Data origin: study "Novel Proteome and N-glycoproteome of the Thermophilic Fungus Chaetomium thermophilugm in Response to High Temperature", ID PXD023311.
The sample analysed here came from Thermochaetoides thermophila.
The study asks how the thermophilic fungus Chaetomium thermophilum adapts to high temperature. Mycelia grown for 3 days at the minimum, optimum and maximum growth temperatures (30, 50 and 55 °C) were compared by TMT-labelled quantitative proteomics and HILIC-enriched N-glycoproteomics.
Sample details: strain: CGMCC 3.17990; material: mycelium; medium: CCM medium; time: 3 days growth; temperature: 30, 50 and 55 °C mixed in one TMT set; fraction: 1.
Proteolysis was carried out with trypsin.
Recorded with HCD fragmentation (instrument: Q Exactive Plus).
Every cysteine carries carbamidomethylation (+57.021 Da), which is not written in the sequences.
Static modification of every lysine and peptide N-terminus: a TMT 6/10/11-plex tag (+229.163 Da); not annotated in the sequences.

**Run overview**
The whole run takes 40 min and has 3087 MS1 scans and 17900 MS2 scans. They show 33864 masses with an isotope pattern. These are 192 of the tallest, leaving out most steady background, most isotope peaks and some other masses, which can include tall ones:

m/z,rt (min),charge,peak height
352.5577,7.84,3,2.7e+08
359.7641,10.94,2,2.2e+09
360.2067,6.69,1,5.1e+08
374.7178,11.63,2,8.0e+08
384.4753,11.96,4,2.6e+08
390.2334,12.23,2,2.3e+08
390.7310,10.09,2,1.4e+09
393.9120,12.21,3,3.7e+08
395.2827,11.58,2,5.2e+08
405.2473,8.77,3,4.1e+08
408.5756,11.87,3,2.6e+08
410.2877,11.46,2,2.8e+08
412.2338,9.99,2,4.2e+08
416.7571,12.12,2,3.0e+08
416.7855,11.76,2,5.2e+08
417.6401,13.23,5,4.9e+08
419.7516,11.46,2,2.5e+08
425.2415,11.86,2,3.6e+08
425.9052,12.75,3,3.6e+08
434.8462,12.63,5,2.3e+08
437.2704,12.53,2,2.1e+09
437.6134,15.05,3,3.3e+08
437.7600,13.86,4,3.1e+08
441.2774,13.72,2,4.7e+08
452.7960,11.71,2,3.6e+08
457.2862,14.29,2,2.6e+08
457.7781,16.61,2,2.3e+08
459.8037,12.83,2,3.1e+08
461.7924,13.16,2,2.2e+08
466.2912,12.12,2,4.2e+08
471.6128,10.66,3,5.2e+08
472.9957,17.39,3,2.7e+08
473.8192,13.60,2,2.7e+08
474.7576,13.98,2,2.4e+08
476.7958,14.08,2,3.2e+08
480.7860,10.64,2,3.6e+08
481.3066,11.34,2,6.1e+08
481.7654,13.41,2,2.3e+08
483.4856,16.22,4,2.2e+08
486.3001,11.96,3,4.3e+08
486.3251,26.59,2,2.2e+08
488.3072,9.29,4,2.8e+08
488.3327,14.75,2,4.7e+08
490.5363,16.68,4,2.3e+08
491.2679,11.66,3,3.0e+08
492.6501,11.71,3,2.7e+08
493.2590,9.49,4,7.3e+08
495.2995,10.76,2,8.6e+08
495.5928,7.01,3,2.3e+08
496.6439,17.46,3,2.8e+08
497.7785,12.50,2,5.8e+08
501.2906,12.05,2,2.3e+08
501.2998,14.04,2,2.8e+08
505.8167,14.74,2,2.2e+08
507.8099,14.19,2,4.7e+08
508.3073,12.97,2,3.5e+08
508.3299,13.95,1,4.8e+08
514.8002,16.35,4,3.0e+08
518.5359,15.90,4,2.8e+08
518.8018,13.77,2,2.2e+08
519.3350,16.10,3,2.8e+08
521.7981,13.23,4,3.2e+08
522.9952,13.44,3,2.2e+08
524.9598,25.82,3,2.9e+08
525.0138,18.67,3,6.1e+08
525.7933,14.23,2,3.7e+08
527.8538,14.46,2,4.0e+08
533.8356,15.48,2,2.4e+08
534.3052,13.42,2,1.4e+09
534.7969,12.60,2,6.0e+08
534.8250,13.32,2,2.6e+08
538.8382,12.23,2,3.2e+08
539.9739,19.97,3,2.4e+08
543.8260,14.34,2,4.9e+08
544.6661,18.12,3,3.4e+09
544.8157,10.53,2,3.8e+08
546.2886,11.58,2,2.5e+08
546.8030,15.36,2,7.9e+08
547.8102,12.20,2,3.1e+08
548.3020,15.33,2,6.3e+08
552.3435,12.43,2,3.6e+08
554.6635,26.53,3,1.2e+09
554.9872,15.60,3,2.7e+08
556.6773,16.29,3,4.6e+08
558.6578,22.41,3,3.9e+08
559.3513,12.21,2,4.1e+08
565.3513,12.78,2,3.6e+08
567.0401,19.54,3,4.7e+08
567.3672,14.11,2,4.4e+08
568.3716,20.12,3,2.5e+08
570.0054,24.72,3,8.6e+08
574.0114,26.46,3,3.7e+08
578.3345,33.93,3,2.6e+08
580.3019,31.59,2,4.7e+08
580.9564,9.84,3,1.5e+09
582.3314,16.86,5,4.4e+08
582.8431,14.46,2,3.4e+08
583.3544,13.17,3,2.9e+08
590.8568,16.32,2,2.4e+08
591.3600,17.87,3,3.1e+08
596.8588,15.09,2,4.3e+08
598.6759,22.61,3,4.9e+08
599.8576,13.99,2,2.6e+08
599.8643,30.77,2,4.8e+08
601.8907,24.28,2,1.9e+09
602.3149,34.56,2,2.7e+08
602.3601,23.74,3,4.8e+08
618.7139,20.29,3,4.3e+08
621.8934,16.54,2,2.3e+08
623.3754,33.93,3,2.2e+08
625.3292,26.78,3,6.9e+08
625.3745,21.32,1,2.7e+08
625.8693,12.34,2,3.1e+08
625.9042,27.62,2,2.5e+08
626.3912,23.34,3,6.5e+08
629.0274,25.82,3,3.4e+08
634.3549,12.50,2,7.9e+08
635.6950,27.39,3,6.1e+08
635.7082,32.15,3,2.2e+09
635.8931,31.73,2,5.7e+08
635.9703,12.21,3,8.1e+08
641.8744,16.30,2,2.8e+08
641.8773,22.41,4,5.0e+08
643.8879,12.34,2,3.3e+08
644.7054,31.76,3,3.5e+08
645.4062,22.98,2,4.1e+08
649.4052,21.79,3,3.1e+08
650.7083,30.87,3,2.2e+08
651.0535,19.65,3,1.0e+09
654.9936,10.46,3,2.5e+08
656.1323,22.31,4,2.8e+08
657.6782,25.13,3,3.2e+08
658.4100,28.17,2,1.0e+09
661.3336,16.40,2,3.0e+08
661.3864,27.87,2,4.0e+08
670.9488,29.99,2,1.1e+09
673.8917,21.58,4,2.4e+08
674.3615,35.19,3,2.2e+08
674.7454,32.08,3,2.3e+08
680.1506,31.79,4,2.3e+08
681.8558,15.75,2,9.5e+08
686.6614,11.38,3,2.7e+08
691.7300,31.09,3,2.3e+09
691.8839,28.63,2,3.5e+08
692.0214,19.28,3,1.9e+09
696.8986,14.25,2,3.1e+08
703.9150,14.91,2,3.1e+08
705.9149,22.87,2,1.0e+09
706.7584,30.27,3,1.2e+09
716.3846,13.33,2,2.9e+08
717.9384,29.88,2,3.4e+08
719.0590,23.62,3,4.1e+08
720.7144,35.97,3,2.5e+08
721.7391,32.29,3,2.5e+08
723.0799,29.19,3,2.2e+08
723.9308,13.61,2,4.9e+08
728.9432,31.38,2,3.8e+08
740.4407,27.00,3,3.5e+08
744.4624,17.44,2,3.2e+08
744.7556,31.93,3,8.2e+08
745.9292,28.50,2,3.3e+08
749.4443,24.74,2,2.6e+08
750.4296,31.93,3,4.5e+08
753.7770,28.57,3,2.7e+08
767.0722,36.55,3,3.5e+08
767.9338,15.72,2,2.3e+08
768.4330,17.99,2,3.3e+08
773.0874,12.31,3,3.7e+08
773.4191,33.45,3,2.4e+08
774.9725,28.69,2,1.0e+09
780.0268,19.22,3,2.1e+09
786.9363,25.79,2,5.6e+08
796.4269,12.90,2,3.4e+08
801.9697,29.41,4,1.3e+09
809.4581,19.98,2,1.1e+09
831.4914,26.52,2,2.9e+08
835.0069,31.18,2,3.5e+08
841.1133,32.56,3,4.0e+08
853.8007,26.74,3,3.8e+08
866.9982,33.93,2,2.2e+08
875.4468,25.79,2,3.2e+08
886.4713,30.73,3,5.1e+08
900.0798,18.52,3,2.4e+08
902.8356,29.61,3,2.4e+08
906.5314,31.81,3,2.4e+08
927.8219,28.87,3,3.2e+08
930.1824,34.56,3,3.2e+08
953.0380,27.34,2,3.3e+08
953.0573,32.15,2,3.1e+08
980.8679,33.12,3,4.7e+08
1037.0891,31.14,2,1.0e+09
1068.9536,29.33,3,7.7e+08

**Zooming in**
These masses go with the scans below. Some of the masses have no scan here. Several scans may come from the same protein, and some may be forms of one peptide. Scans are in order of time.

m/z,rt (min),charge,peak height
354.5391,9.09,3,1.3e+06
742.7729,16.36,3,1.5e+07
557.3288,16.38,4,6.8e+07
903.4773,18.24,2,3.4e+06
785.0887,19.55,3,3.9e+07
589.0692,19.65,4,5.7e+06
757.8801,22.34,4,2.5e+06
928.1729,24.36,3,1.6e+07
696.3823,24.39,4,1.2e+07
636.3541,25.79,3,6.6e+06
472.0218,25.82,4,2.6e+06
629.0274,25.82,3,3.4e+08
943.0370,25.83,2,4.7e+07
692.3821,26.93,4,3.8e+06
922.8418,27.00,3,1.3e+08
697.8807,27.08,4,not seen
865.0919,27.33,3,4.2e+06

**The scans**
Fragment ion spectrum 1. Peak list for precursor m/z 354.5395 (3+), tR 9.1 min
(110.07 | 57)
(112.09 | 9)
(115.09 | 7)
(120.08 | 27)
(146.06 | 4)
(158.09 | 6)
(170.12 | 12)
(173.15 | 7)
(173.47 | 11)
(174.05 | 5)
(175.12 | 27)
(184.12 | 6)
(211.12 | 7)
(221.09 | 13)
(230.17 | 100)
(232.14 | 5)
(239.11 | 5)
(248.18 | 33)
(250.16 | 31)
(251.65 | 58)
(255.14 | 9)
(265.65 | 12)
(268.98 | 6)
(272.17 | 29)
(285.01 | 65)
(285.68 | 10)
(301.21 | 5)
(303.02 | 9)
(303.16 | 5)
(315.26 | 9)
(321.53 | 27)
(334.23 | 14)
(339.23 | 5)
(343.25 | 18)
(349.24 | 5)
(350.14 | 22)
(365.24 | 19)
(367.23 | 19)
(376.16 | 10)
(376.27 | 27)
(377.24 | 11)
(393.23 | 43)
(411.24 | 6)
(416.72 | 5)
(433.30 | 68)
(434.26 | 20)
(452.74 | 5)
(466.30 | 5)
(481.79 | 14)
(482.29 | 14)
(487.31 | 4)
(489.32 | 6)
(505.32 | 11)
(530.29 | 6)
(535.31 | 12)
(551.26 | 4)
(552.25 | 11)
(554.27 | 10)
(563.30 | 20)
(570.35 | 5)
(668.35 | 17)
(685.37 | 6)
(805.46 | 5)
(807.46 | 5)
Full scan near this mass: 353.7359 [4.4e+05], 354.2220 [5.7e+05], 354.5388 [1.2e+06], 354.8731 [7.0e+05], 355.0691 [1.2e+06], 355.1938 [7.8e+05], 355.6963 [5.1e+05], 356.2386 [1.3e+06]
Fragment assignments: imm(R-17) 112.09; imm(F) 120.08; y1-17 158.09; y1 175.12; intact tag 230.17; y4(2+) 250.16; y2-17 255.14; y2 272.17; a1 349.24; b1 377.24; y3-17 411.24; b2 434.26; y4-17 482.29; a3 535.31; b3 563.30; y6-17 668.35; y6 685.37
Plausible peptides:
1. FGEARPR [99%]
From: Putative GTP binding protein (CTHT_0061230, G0SF92, Chaetomium thermophilum)

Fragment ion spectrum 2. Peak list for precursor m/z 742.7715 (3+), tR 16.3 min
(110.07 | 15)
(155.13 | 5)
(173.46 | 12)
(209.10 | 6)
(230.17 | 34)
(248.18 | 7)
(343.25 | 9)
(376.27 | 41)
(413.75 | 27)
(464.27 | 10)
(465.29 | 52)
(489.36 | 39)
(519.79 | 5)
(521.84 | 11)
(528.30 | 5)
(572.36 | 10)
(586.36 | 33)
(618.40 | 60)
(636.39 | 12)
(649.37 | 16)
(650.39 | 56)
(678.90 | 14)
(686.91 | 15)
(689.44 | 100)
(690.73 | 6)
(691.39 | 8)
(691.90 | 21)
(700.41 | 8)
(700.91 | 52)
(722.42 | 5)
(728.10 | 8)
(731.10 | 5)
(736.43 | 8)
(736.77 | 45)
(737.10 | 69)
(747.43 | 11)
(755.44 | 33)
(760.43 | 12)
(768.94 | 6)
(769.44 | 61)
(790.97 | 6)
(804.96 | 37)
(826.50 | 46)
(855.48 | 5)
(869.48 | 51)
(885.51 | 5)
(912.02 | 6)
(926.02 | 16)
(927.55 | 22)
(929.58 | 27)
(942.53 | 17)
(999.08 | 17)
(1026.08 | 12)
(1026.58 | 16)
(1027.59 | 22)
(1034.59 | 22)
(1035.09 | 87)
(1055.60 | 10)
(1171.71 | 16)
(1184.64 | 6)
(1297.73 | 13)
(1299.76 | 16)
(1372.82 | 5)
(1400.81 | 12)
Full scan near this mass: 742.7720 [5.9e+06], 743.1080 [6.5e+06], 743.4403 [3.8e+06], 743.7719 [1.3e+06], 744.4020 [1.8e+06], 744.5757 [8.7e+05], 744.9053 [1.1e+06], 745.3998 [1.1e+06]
Fragment assignments: imm(H) 110.07; int HA 209.10; intact tag 230.17; b1 343.25; y1 376.27; y5(2+) 413.75; y6(2+) 464.27; b4(2+) 465.29; y2 489.36; y7-17(2+) 519.79; b5(2+) 521.84; y7(2+) 528.30; b6(2+) 586.36; y3 618.40; y9(2+) 649.37; b7(2+) 650.39; y4 689.44; b8-18(2+) 691.90; b8(2+) 700.91; precursor-18(3+) 736.77; precursor-17(3+) 737.10; b9-18(2+) 760.43; b9(2+) 769.44; b10(2+) 804.96; y5 826.50; b11(2+) 869.48; y11(2+) 885.51; b12(2+) 926.02; y6 927.55; b4 929.58; y12(2+) 942.53; y7 1055.60; b6 1171.71; y8 1184.64; y9 1297.73; b7 1299.76; a8 1372.82; b8 1400.81
Plausible peptides:
1. LNKDLEQTHAEIK [99%]
From: Putative GTP binding protein (CTHT_0061230, G0SF92, Chaetomium thermophilum)

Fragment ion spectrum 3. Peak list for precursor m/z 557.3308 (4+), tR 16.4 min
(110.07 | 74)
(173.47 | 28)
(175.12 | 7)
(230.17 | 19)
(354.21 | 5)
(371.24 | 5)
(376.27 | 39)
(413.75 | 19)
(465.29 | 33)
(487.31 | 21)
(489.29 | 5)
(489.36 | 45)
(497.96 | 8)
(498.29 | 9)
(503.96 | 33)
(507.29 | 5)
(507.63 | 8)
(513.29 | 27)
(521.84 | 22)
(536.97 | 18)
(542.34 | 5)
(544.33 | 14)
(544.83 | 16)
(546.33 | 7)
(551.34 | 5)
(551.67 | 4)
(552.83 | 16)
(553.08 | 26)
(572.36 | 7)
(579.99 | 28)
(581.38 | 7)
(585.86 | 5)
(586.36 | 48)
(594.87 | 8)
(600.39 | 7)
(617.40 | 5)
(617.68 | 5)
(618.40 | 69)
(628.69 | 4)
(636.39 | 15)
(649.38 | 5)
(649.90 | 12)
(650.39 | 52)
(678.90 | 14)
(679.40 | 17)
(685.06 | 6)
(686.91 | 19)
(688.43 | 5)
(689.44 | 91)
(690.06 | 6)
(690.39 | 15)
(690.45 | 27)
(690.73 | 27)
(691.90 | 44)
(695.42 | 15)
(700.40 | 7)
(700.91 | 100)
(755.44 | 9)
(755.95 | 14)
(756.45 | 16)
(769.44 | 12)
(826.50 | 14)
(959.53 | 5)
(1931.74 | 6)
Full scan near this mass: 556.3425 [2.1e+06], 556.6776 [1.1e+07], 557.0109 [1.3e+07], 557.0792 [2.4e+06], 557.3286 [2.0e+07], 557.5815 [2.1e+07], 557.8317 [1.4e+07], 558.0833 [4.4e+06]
The same neutral mass as scan 2, at another charge and at about the same time. Recurring here: that scan's b8(2+), b9(2+), y1, y2, y3, y4, y5 and y5(2+).
Fragment assignments: imm(H) 110.07; intact tag 230.17; y1 376.27; y5(2+) 413.75; b4(2+) 465.29; y2 489.36; b9(3+) 513.29; b5(2+) 521.84; b10(3+) 536.97; precursor-18(4+) 552.83; precursor-17(4+) 553.08; b11(3+) 579.99; b6(2+) 586.36; y3-18 600.39; b12(3+) 617.68; y3 618.40; y12(3+) 628.69; b7(2+) 650.39; y4 689.44; b8-18(2+) 691.90; b8(2+) 700.91; b9(2+) 769.44; y5 826.50
Plausible peptides:
1. LNKDLEQTHAEIK [99%]
From: Putative GTP binding protein (CTHT_0061230, G0SF92, Chaetomium thermophilum)

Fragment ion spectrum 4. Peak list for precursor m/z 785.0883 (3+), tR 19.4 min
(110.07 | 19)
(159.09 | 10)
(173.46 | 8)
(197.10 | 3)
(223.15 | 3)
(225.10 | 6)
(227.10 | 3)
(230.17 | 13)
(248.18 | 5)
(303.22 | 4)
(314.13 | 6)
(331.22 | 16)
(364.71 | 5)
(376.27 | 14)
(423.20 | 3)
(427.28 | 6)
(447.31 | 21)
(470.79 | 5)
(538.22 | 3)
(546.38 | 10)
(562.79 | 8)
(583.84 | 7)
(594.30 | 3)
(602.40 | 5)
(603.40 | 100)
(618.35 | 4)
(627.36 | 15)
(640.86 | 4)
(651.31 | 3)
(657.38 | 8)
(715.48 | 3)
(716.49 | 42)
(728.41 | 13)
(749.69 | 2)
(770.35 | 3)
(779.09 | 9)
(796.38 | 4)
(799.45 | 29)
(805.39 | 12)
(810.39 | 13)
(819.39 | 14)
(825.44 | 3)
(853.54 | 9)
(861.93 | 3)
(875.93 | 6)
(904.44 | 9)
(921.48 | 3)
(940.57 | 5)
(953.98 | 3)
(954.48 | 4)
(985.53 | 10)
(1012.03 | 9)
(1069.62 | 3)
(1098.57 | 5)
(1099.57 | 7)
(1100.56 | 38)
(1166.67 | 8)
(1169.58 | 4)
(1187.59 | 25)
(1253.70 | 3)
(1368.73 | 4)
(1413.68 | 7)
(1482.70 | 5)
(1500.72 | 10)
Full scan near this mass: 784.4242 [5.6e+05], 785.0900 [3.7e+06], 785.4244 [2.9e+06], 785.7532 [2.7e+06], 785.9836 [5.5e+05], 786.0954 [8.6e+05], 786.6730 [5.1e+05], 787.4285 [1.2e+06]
Fragment assignments: imm(H) 110.07; imm(W) 159.09; int SH-28 197.10; int SH 225.10; int PE 227.10; intact tag 230.17; a1 303.22; int SPE 314.13; b1 331.22; y1 376.27; y6(2+) 427.28; y2 447.31; y7(2+) 470.79; y3 546.38; y9(2+) 583.84; y4 603.40; y10-18(2+) 618.35; y10(2+) 627.36; b4 657.38; y5 716.49; b5 728.41; precursor-18(3+) 779.09; b6 799.45; b13-18(2+) 810.39; b13(2+) 819.39; y6 853.54; b14(2+) 875.93; b15(2+) 904.44; y7 940.57; b16(2+) 953.98; b16(2+) M+1 954.48; b7 985.53; y17(2+) 1012.03; y8 1069.62; b8 1100.56; y9 1166.67; b9-18 1169.58; b9 1187.59; y10 1253.70; y11 1368.73; b11 1413.68; b12-18 1482.70; b12 1500.72
Plausible peptides:
1. TPTQAAWDSPESHIGVAK [99%]
From: Cystathionine beta-synthase (CTHT_0022050, G0S402, Chaetomium thermophilum)

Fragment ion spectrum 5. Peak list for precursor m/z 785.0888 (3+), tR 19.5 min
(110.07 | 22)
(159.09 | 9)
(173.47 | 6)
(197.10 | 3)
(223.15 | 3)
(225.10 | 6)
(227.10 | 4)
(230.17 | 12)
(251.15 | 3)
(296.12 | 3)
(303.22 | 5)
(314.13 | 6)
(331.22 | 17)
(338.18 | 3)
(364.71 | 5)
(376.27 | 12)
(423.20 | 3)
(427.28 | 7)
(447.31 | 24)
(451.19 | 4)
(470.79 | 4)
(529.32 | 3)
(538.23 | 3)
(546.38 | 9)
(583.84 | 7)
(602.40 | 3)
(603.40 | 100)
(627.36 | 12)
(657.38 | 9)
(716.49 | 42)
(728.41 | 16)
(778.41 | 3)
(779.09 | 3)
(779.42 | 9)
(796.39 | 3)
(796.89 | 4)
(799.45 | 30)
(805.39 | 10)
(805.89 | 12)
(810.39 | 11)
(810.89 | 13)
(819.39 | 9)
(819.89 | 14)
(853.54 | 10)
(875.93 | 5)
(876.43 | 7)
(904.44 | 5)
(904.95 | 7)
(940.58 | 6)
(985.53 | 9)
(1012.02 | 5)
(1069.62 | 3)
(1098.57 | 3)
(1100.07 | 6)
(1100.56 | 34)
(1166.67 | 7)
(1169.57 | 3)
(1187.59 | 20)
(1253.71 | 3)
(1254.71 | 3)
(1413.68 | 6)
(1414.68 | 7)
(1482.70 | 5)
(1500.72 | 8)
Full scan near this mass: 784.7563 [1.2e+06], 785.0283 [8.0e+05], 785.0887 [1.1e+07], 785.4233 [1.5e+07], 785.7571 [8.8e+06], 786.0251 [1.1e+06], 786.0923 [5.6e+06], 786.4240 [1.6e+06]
The same precursor as scan 4 and at about the same time. Recurring here: that scan's y7, y7(2+), y8, y9, y9(2+), y10, y10(2+) and y17(2+).
Fragment assignments: imm(H) 110.07; imm(W) 159.09; int SH-28 197.10; int HI-28 223.15; int SH 225.10; int PE 227.10; intact tag 230.17; int HI 251.15; int SPE-18 296.12; a1 303.22; int SPE 314.13; b1 331.22; int SHI 338.18; y1 376.27; y6(2+) 427.28; y2 447.31; int PESH 451.19; y7(2+) 470.79; b3 529.32; y3 546.38; y9(2+) 583.84; y4 603.40; y10(2+) 627.36; b4 657.38; y5 716.49; b5 728.41; precursor-18(3+) 779.09; precursor-17(3+) 779.42; b6 799.45; b13-18(2+) 810.39; b13-18(2+) M+1 810.89; b13(2+) 819.39; b13(2+) M+1 819.89; y6 853.54; b14(2+) 875.93; b14(2+) M+1 876.43; b15(2+) 904.44; b15(2+) M+1 904.95; y7 940.58; b7 985.53; y17(2+) 1012.02; y8 1069.62; b8 1100.56; y9 1166.67; b9-18 1169.57; b9 1187.59; y10 1253.71; y10 M+1 1254.71; b11 1413.68; b11 M+1 1414.68; b12-18 1482.70; b12 1500.72
Plausible peptides:
1. TPTQAAWDSPESHIGVAK [99%]
From: Cystathionine beta-synthase (CTHT_0022050, G0S402, Chaetomium thermophilum)

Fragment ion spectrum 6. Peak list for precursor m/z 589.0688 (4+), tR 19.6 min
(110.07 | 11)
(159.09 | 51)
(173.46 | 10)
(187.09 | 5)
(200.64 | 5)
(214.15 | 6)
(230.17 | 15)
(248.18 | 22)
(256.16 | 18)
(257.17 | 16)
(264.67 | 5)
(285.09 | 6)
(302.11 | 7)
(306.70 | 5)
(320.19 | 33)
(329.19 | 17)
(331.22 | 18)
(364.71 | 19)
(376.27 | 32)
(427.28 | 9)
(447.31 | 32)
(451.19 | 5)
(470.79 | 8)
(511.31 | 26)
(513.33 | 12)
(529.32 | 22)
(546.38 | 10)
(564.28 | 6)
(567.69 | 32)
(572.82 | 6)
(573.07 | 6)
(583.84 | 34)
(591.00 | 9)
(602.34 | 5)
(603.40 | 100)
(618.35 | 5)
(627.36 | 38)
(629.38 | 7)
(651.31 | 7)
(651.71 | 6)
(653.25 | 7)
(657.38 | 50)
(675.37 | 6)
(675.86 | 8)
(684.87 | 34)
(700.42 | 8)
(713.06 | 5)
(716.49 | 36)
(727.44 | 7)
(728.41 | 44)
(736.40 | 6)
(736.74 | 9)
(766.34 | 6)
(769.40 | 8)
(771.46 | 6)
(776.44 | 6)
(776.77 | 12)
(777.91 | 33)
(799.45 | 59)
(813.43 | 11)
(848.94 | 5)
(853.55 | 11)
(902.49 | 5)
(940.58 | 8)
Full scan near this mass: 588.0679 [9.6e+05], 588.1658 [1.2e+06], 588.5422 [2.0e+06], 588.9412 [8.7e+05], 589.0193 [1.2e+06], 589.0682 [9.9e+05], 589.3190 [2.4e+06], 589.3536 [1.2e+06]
The same neutral mass as scan 5, in a different charge state and at about the same time. Shared peaks include that scan's y4, y5, y6, y6(2+), y7, y7(2+), y9(2+) and y10(2+).
Fragment assignments: imm(H) 110.07; imm(W) 159.09; intact tag 230.17; int WD 302.11; b1 331.22; y1 376.27; y6(2+) 427.28; y2 447.31; int PESH 451.19; y7(2+) 470.79; b3-18 511.31; b3 529.32; y3 546.38; int PESHI 564.28; y9(2+) 583.84; y4 603.40; y10-18(2+) 618.35; y10(2+) 627.36; a4 629.38; b4 657.38; y11-18(2+) 675.86; y11(2+) 684.87; a5 700.42; y5 716.49; b5 728.41; y12-17(2+) 769.40; a6 771.46; y12(2+) 777.91; b6 799.45; y13(2+) 813.43; y14(2+) 848.94; y6 853.55; y7 940.58
Plausible peptides:
1. TPTQAAWDSPESHIGVAK [99%]
From: Cystathionine beta-synthase (CTHT_0022050, G0S402, Chaetomium thermophilum)

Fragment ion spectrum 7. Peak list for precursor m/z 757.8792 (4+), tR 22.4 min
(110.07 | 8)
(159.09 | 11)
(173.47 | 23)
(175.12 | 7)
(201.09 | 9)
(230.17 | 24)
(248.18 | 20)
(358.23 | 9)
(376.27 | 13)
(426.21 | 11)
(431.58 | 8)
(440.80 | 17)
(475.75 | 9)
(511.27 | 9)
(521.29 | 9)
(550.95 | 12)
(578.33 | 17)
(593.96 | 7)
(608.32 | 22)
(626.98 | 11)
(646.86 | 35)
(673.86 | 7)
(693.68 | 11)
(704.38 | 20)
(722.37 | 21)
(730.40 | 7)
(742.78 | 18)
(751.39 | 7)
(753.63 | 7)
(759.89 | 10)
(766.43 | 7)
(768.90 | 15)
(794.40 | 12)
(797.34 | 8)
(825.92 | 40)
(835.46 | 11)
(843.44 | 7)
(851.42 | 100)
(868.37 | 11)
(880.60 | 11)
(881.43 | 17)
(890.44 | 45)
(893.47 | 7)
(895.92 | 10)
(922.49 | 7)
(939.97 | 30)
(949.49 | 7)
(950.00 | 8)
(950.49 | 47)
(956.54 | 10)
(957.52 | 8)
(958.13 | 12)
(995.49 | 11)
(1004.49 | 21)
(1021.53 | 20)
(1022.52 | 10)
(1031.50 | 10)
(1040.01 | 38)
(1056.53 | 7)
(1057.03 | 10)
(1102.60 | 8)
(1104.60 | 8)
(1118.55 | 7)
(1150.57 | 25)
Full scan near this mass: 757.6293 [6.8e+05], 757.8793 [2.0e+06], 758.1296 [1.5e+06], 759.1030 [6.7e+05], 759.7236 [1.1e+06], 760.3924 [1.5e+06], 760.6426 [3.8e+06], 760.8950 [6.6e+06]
Fragment assignments: imm(H) 110.07; imm(W) 159.09; int AE 201.09; intact tag 230.17; b1 358.23; y1 376.27; y6(3+) 431.58; y3(2+) 440.80; b2 521.29; y9(3+) 550.95; y5(2+) 578.33; y10(3+) 593.96; b3 608.32; y11(3+) 626.98; y6(2+) 646.86; y13(3+) 693.68; y7(2+) 704.38; precursor-17(4+) 753.63; y8-18(2+) 759.89; y8(2+) 768.90; b4 794.40; y9(2+) 825.92; b5 851.42; y3 880.60; y10-18(2+) 881.43; y10(2+) 890.44; a6 922.49; y11(2+) 939.97; b6 950.49; y12-18(2+) 995.49; y12(2+) 1004.49; b7 1021.53; y13-17(2+) 1031.50; y13(2+) 1040.01; b8 1150.57
Plausible peptides:
1. QYSWGVAEVENEDHCDFKK [99%]
From: Putative GTP binding protein (CTHT_0061230, G0SF92, Chaetomium thermophilum)

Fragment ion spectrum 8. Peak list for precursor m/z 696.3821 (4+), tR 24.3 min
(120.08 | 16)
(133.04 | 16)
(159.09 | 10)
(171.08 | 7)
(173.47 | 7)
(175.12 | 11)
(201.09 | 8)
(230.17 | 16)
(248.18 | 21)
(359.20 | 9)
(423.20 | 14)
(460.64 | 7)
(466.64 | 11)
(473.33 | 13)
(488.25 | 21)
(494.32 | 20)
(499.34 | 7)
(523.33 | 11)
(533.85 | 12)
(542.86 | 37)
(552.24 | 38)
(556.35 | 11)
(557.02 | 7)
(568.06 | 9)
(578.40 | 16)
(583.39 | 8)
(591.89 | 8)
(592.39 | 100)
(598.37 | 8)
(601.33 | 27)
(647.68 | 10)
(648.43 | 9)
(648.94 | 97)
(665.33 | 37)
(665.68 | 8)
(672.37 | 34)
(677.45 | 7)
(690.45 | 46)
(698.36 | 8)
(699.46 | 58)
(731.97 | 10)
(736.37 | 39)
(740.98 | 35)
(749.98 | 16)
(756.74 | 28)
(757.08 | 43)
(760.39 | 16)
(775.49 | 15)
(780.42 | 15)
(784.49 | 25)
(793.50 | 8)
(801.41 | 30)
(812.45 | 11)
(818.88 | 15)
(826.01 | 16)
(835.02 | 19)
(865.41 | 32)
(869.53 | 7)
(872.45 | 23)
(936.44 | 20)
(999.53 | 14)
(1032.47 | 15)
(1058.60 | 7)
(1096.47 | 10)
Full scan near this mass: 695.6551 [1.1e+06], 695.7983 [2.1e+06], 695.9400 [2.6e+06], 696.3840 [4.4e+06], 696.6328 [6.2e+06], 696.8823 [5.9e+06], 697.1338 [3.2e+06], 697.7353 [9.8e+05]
Fragment assignments: imm(C(cam)) 133.04; y1 175.12; int AE 201.09; intact tag 230.17; y3-64 359.20; y3 423.20; y4-64 488.25; b5(2+) 499.34; b6-18(2+) 533.85; b6(2+) 542.86; y4 552.24; b7-18(2+) 583.39; b7(2+) 592.39; y5-64 601.33; b8(2+) 648.94; y5 665.33; y6-64 672.37; b9-18(2+) 690.45; b9(2+) 699.46; y6 736.37; b10-18(2+) 740.98; b10(2+) 749.98; b11-18(2+) 784.49; b11(2+) 793.50; y7-64 801.41; b12-18(2+) 835.02; y7 865.41; y8-64 872.45; y8 936.44; y9-64 1032.47; y9 1096.47
Plausible peptides:
1. LKPVTSVLTTSTCAEAIETM(ox)R [99%]
From: Cystathionine beta-synthase (CTHT_0022050, G0S402, Chaetomium thermophilum)

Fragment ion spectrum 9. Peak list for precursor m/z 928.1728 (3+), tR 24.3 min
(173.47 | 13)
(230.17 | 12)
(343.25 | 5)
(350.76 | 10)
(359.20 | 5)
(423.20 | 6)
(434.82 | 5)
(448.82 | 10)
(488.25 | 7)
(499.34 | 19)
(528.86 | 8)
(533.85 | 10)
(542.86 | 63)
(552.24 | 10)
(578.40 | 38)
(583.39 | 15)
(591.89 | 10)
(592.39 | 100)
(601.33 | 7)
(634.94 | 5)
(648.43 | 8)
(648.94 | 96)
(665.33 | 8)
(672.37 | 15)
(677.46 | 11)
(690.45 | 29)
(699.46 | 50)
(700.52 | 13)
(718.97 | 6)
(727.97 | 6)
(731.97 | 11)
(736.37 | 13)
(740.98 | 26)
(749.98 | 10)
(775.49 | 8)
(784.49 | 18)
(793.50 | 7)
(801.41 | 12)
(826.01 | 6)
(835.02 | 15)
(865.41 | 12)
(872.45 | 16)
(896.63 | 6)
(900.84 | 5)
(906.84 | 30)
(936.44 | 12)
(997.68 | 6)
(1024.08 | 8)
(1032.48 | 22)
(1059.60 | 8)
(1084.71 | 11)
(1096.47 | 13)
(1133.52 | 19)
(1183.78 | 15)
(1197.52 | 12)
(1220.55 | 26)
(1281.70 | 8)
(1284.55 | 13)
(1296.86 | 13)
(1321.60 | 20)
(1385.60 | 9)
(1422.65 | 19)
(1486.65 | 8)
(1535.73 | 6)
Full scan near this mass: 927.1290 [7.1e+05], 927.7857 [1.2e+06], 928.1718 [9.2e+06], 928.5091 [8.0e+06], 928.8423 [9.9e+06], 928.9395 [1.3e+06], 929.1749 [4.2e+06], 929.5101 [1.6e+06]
Same neutral mass as scan 8, at another charge and at about the same time. The peaks in common include that scan's b11(2+), y3, y4, y5, y6, y7, y8 and y9.
Fragment assignments: intact tag 230.17; b1 343.25; b2(2+) 350.76; y3-64 359.20; y3 423.20; b4(2+) 448.82; y4-64 488.25; b5(2+) 499.34; b6-18(2+) 533.85; b6(2+) 542.86; y4 552.24; b7-18(2+) 583.39; b7(2+) 592.39; y5-64 601.33; b8(2+) 648.94; y5 665.33; y6-64 672.37; b9-18(2+) 690.45; b9(2+) 699.46; y6 736.37; b10-18(2+) 740.98; b10(2+) 749.98; b11-18(2+) 784.49; b11(2+) 793.50; y7-64 801.41; b12-18(2+) 835.02; y7 865.41; y8-64 872.45; b4 896.63; precursor-64(3+) 906.84; y8 936.44; b5 997.68; b15(2+) 1024.08; y9-64 1032.48; b16(2+) 1059.60; b6 1084.71; y9 1096.47; y10-64 1133.52; b7 1183.78; y10 1197.52; y11-64 1220.55; y11 1284.55; b8 1296.86; y12-64 1321.60; y12 1385.60; y13-64 1422.65; y13 1486.65; y14-64 1535.73
Plausible peptides:
1. LKPVTSVLTTSTCAEAIETM(ox)R [99%]
From: Cystathionine beta-synthase (CTHT_0022050, G0S402, Chaetomium thermophilum)

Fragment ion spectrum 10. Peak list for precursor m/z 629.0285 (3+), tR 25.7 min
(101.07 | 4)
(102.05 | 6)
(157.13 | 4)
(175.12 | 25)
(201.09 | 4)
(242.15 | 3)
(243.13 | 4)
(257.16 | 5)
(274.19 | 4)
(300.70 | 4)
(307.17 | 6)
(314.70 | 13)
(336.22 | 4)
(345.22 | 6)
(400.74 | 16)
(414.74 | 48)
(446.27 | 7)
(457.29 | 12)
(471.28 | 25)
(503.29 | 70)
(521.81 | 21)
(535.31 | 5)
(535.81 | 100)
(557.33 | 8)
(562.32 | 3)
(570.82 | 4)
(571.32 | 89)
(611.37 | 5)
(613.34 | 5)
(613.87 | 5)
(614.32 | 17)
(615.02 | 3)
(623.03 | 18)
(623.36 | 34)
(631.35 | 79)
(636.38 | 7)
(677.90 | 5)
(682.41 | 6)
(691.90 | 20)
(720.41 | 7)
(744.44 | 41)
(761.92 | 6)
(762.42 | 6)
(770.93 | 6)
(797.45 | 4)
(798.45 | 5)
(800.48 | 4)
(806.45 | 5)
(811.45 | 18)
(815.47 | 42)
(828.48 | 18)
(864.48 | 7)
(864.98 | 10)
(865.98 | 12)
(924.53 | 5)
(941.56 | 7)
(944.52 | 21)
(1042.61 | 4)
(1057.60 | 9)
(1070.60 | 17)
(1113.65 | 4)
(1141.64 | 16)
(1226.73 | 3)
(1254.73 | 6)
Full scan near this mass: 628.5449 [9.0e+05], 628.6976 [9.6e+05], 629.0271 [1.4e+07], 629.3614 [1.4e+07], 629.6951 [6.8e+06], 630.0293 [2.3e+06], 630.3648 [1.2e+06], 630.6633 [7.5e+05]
Fragment assignments: imm(Q) 101.07; imm(E) 102.05; y1 175.12; int EA 201.09; int LQ 242.15; int LE 243.13; y2-17 257.16; y2 274.19; y6-18(2+) 307.17; b3(2+) 314.70; y3 345.22; b5(2+) 414.74; y4 446.27; b6(2+) 471.28; y5 503.29; b7(2+) 535.81; b8-18(2+) 562.32; b8(2+) 571.32; b3-17 611.37; y6-18 613.34; y6-17 614.32; precursor-18(3+) 623.03; precursor-17(3+) 623.36; y6 631.35; b4-17 682.41; b10(2+) 691.90; b11(2+) 720.41; y7 744.44; b12-18(2+) 761.92; b12-18(2+) M+1 762.42; b12(2+) 770.93; b13-18(2+) 797.45; y8-17 798.45; a5 800.48; b13(2+) 806.45; b5-17 811.45; y8 815.47; b5 828.48; b6-17 924.53; b6 941.56; y9 944.52; a7 1042.61; y10 1057.60; b7 1070.60; a8 1113.65; b8 1141.64; a9 1226.73; b9 1254.73
Plausible peptides:
1. RLEAELEALQGTAVR [99%]
From: Putative GTP binding protein (CTHT_0061230, G0SF92, Chaetomium thermophilum)

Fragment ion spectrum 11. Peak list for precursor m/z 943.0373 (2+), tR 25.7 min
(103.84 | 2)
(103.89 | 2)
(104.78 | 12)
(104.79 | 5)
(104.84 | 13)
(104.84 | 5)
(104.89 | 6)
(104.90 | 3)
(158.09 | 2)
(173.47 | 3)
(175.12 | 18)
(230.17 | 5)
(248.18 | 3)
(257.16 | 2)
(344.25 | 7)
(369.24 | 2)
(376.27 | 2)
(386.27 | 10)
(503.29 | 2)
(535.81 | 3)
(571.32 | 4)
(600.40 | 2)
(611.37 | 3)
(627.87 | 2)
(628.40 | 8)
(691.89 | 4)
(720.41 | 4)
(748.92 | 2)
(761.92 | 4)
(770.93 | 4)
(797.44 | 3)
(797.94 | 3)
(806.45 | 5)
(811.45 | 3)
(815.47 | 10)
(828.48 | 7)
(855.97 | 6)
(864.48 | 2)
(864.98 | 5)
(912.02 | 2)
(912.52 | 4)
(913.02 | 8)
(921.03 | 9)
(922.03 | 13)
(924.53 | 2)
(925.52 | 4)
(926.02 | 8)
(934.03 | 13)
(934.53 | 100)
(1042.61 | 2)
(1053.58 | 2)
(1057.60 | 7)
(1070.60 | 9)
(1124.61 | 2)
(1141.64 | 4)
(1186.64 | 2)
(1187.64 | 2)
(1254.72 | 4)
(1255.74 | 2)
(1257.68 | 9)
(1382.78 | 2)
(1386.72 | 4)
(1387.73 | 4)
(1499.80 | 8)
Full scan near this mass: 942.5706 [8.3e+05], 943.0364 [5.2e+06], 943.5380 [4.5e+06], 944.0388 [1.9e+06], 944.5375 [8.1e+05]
Same neutral mass as scan 10, in a different charge state and at about the same time. Recurring here: that scan's b10(2+), b11(2+), b12(2+), b13(2+), y1, y5, y8 and y10.
Fragment assignments: y1-17 158.09; y1 175.12; intact tag 230.17; y2-17 257.16; b1 386.27; y5 503.29; b7(2+) 535.81; b8(2+) 571.32; a3 600.40; b3-17 611.37; b9(2+) 627.87; b3 628.40; b10(2+) 691.89; b11(2+) 720.41; b12-18(2+) 761.92; b12(2+) 770.93; b13-18(2+) 797.44; b13-18(2+) M+1 797.94; b13(2+) 806.45; b5-17 811.45; y8 815.47; b5 828.48; b14(2+) 855.97; b6-17 924.53; precursor-18(2+) 934.03; precursor-17(2+) 934.53; a7 1042.61; b7-17 1053.58; y10 1057.60; b7 1070.60; b8-17 1124.61; b8 1141.64; y11 1186.64; y11 M+1 1187.64; b9 1254.72; y12 1257.68; b10 1382.78; y13 1386.72; y13 M+1 1387.73; y14 1499.80
Plausible peptides:
1. RLEAELEALQGTAVR [99%]
From: Putative GTP binding protein (CTHT_0061230, G0SF92, Chaetomium thermophilum)

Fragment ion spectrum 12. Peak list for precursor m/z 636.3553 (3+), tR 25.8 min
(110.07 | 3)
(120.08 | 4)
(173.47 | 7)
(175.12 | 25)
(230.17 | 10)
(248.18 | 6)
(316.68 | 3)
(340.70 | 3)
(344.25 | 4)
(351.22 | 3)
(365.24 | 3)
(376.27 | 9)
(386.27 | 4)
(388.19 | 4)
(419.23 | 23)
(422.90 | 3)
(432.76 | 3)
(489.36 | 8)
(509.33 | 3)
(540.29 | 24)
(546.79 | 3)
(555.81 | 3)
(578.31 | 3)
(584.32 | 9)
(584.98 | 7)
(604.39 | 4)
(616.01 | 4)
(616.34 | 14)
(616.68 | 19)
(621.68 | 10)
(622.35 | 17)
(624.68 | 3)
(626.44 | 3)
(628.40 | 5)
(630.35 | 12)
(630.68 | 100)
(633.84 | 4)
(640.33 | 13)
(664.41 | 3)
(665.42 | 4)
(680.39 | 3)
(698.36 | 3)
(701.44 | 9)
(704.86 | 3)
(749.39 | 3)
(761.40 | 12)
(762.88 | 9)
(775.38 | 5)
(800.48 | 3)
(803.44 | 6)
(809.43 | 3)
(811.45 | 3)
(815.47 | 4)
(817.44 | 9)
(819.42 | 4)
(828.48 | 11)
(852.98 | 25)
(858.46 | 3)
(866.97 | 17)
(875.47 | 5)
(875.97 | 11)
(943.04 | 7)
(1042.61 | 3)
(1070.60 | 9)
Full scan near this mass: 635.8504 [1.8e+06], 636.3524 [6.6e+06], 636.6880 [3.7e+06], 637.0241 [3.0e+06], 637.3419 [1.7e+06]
Against scan 10, this peptide measures about 21.98 Da heavier. Shared peaks include that scan's b5, y1 and y8. Shifted by that mass, divided by the ion's charge: scan 10's b7(2+) to 546.79, b13(2+) to 817.44.
Fragment assignments: y1 175.12; intact tag 230.17; b1 386.27; y10(2+) 540.29; b7(2+) 546.79; b3 628.40; precursor-18(3+) 630.35; precursor-17(3+) 630.68; y12(2+) 640.33; y13(2+) 704.86; y14(2+) 761.40; a5 800.48; b5-17 811.45; y8 815.47; b13(2+) 817.44; b5 828.48; b14-17(2+) 858.46; b14(2+) 866.97
Plausible peptides:
1. RLEAELEALQGTAVR, carrying a sodium ion in place of a proton (+21.982 Da) at an undetermined site [90%]
From: Putative GTP binding protein (CTHT_0061230, G0SF92, Chaetomium thermophilum)

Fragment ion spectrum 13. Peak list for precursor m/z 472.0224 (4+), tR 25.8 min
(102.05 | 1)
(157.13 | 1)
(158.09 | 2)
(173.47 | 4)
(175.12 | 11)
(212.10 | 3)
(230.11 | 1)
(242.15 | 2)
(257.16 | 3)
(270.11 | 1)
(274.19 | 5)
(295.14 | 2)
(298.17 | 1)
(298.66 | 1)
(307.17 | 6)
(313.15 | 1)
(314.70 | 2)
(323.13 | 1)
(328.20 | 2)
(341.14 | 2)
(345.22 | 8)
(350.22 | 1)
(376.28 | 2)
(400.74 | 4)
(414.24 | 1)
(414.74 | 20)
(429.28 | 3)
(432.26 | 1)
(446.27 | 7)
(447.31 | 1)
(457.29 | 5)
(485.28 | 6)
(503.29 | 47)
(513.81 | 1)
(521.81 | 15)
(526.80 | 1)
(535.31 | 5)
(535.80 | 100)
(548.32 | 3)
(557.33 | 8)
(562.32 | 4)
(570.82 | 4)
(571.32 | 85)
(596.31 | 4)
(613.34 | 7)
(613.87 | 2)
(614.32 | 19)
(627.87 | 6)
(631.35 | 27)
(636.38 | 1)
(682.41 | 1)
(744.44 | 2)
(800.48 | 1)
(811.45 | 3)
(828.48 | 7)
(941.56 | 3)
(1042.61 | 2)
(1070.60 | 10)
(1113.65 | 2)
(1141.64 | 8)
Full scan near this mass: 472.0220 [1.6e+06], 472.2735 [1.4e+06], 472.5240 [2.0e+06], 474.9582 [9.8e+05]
The same neutral mass as scan 11, in a different charge state and at about the same time. The peaks in common include scan 11's b5, b7, b7(2+), b8, b8(2+), b9(2+), y1 and y5.
Fragment assignments: imm(E) 102.05; y1-17 158.09; y1 175.12; int GTA-18 212.10; int GTA 230.11; int LQ 242.15; y2-17 257.16; y2 274.19; y6-18(2+) 307.17; b3(2+) 314.70; y3-17 328.20; y3 345.22; b4(2+) 350.22; b5(2+) 414.74; y4 446.27; y5-18 485.28; y5 503.29; b7-18(2+) 526.80; b7(2+) 535.80; b8-18(2+) 562.32; b8(2+) 571.32; y6-18 613.34; y6-17 614.32; b9(2+) 627.87; y6 631.35; b4-17 682.41; y7 744.44; a5 800.48; b5-17 811.45; b5 828.48; b6 941.56; a7 1042.61; b7 1070.60; a8 1113.65; b8 1141.64
Plausible peptides:
1. RLEAELEALQGTAVR [99%]
From: Putative GTP binding protein (CTHT_0061230, G0SF92, Chaetomium thermophilum)

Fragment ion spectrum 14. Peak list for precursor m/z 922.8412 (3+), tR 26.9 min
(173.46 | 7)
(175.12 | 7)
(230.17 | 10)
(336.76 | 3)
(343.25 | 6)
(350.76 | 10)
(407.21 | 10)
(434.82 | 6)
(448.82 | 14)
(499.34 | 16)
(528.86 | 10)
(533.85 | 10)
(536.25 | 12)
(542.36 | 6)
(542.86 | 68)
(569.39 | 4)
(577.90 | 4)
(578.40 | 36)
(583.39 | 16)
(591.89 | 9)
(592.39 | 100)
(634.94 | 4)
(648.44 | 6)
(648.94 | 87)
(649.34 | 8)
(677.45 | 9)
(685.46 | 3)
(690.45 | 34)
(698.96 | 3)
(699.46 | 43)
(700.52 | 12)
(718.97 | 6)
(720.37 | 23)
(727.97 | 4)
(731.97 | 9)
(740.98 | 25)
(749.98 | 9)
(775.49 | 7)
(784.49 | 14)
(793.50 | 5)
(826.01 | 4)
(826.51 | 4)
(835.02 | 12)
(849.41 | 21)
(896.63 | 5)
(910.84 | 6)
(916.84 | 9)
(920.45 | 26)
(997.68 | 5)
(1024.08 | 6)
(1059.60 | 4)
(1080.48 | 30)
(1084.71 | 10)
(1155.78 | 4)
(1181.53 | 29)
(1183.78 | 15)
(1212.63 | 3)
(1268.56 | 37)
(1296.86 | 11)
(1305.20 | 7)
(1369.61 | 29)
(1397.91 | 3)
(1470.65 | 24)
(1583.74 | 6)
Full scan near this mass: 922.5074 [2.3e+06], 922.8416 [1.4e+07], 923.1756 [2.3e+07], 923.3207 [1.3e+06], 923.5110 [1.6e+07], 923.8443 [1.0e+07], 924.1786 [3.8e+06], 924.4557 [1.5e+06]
Relative to scan 9, this peptide measures about 15.99 Da lighter. Recurring here: that scan's b7(2+), b8, b8(2+), b9(2+), b10(2+), b11(2+), b15(2+) and b16(2+). Moved by the same mass: scan 9's y3 to 407.21, y4 to 536.25, y6 to 720.37, y7 to 849.41, y8 to 920.45.
Fragment assignments: y1 175.12; intact tag 230.17; b1 343.25; b2(2+) 350.76; y3 407.21; b4(2+) 448.82; b5(2+) 499.34; b6-18(2+) 533.85; y4 536.25; b6(2+) 542.86; b7-18(2+) 583.39; b7(2+) 592.39; b8(2+) 648.94; b9-18(2+) 690.45; b9(2+) 699.46; y6 720.37; b10-18(2+) 740.98; b10(2+) 749.98; b11-18(2+) 784.49; b11(2+) 793.50; b12-18(2+) 835.02; y7 849.41; b4 896.63; precursor-18(3+) 916.84; y8 920.45; b5 997.68; b15(2+) 1024.08; b16(2+) 1059.60; y9 1080.48; b6 1084.71; a7 1155.78; y10 1181.53; b7 1183.78; y20(2+) 1212.63; y11 1268.56; b8 1296.86; y12 1369.61; b9 1397.91; y13 1470.65; y14 1583.74
Plausible peptides:
1. LKPVTSVLTTSTCAEAIETMR [99%]
From: Cystathionine beta-synthase (CTHT_0022050, G0S402, Chaetomium thermophilum)

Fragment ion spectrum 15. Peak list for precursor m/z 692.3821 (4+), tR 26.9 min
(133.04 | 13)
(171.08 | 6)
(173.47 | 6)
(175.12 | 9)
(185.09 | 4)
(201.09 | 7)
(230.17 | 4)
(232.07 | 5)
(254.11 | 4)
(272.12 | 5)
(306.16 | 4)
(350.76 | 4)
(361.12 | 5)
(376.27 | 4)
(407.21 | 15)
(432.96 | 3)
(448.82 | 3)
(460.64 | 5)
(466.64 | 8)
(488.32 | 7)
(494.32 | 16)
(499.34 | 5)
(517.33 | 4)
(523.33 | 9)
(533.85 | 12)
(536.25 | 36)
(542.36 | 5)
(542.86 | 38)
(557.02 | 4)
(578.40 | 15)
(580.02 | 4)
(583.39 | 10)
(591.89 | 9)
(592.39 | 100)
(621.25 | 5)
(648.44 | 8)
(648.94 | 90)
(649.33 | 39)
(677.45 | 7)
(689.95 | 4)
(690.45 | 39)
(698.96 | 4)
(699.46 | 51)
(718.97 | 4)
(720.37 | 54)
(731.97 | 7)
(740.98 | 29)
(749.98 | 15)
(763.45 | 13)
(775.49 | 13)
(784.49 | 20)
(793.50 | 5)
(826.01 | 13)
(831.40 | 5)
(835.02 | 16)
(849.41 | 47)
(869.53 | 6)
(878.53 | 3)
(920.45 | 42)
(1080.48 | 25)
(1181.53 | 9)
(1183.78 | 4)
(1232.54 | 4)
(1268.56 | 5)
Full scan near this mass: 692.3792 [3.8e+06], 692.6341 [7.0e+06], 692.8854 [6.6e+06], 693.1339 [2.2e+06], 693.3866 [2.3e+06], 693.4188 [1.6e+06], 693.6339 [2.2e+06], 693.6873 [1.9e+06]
Same neutral mass as scan 14, at another charge and at about the same time. Shared peaks include scan 14's y3, y4, y6, y7, y8, y9, y10 and y11.
Fragment assignments: imm(C(cam)) 133.04; y1 175.12; int AE 201.09; intact tag 230.17; int CA 232.07; int AEA-18 254.11; int AEA 272.12; y2 306.16; b2(2+) 350.76; int CAE 361.12; y3 407.21; b4(2+) 448.82; b5(2+) 499.34; b6-18(2+) 533.85; y4 536.25; b6(2+) 542.86; b7-18(2+) 583.39; b7(2+) 592.39; b8(2+) 648.94; y5 649.33; b9-18(2+) 690.45; b9(2+) 699.46; y6 720.37; b10-18(2+) 740.98; b10(2+) 749.98; b11-18(2+) 784.49; b11(2+) 793.50; y7-18 831.40; b12-18(2+) 835.02; y7 849.41; y8 920.45; y9 1080.48; y10 1181.53; b7 1183.78; y11 1268.56
Plausible peptides:
1. LKPVTSVLTTSTCAEAIETMR [99%]
From: Cystathionine beta-synthase (CTHT_0022050, G0S402, Chaetomium thermophilum)

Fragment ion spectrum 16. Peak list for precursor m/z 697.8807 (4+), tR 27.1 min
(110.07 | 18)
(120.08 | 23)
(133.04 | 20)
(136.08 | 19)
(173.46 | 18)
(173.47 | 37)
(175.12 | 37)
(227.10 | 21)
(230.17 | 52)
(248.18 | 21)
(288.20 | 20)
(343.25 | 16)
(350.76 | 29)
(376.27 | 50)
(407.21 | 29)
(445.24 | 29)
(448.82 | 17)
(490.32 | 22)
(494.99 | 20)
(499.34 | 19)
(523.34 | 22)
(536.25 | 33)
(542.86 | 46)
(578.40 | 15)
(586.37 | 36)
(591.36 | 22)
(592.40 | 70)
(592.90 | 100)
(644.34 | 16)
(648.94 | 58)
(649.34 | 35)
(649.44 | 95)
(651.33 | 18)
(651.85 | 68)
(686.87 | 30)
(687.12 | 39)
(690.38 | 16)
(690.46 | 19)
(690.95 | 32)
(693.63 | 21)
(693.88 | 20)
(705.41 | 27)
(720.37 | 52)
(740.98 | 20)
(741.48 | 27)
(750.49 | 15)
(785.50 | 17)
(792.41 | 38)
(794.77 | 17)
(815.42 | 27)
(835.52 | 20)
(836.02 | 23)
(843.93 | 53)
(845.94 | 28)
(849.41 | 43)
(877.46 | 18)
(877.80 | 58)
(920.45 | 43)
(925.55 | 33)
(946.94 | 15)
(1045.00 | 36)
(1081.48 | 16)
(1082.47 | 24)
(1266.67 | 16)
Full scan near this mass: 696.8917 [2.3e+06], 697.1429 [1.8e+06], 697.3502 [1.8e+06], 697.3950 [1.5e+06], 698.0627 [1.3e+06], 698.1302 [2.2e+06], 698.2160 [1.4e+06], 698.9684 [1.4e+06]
Fragment assignments: none
Plausible peptides: unknown

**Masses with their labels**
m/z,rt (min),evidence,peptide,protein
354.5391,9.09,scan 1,FGEARPR,Putative GTP binding protein (G0SF92)
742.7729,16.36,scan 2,LNKDLEQTHAEIK,Putative GTP binding protein (G0SF92)
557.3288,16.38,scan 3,LNKDLEQTHAEIK,Putative GTP binding protein (G0SF92)
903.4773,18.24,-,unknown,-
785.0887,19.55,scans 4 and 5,TPTQAAWDSPESHIGVAK,Cystathionine beta-synthase (G0S402)
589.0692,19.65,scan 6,TPTQAAWDSPESHIGVAK,Cystathionine beta-synthase (G0S402)
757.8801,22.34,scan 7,QYSWGVAEVENEDHCDFKK,Putative GTP binding protein (G0SF92)
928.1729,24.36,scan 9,LKPVTSVLTTSTCAEAIETM(ox)R,Cystathionine beta-synthase (G0S402)
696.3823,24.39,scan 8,LKPVTSVLTTSTCAEAIETM(ox)R,Cystathionine beta-synthase (G0S402)
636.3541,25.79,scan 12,"RLEAELEALQGTAVR and a sodium ion in place of a proton (+21.982 Da), position not fixed by the fragments",Putative GTP binding protein (G0SF92)
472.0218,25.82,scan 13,RLEAELEALQGTAVR,Putative GTP binding protein (G0SF92)
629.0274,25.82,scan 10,RLEAELEALQGTAVR,Putative GTP binding protein (G0SF92)
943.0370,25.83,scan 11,RLEAELEALQGTAVR,Putative GTP binding protein (G0SF92)
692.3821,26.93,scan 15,LKPVTSVLTTSTCAEAIETMR,Cystathionine beta-synthase (G0S402)
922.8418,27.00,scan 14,LKPVTSVLTTSTCAEAIETMR,Cystathionine beta-synthase (G0S402)
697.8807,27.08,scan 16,unknown,-
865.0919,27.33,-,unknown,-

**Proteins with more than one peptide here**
- Scans 1, 2, 3, 7, 10, 11, 12 and 13: 4 peptides of Putative GTP binding protein (CTHT_0061230, G0SF92, Chaetomium thermophilum). These scans cover residues 251-269, 304-310 and 353-380 of its 385 residues.
- Scans 4, 5, 6, 8, 9, 14 and 15: 2 peptides of Cystathionine beta-synthase (CTHT_0022050, G0S402, Chaetomium thermophilum). These scans cover residues 136-153 and 376-396 of its 532 residues.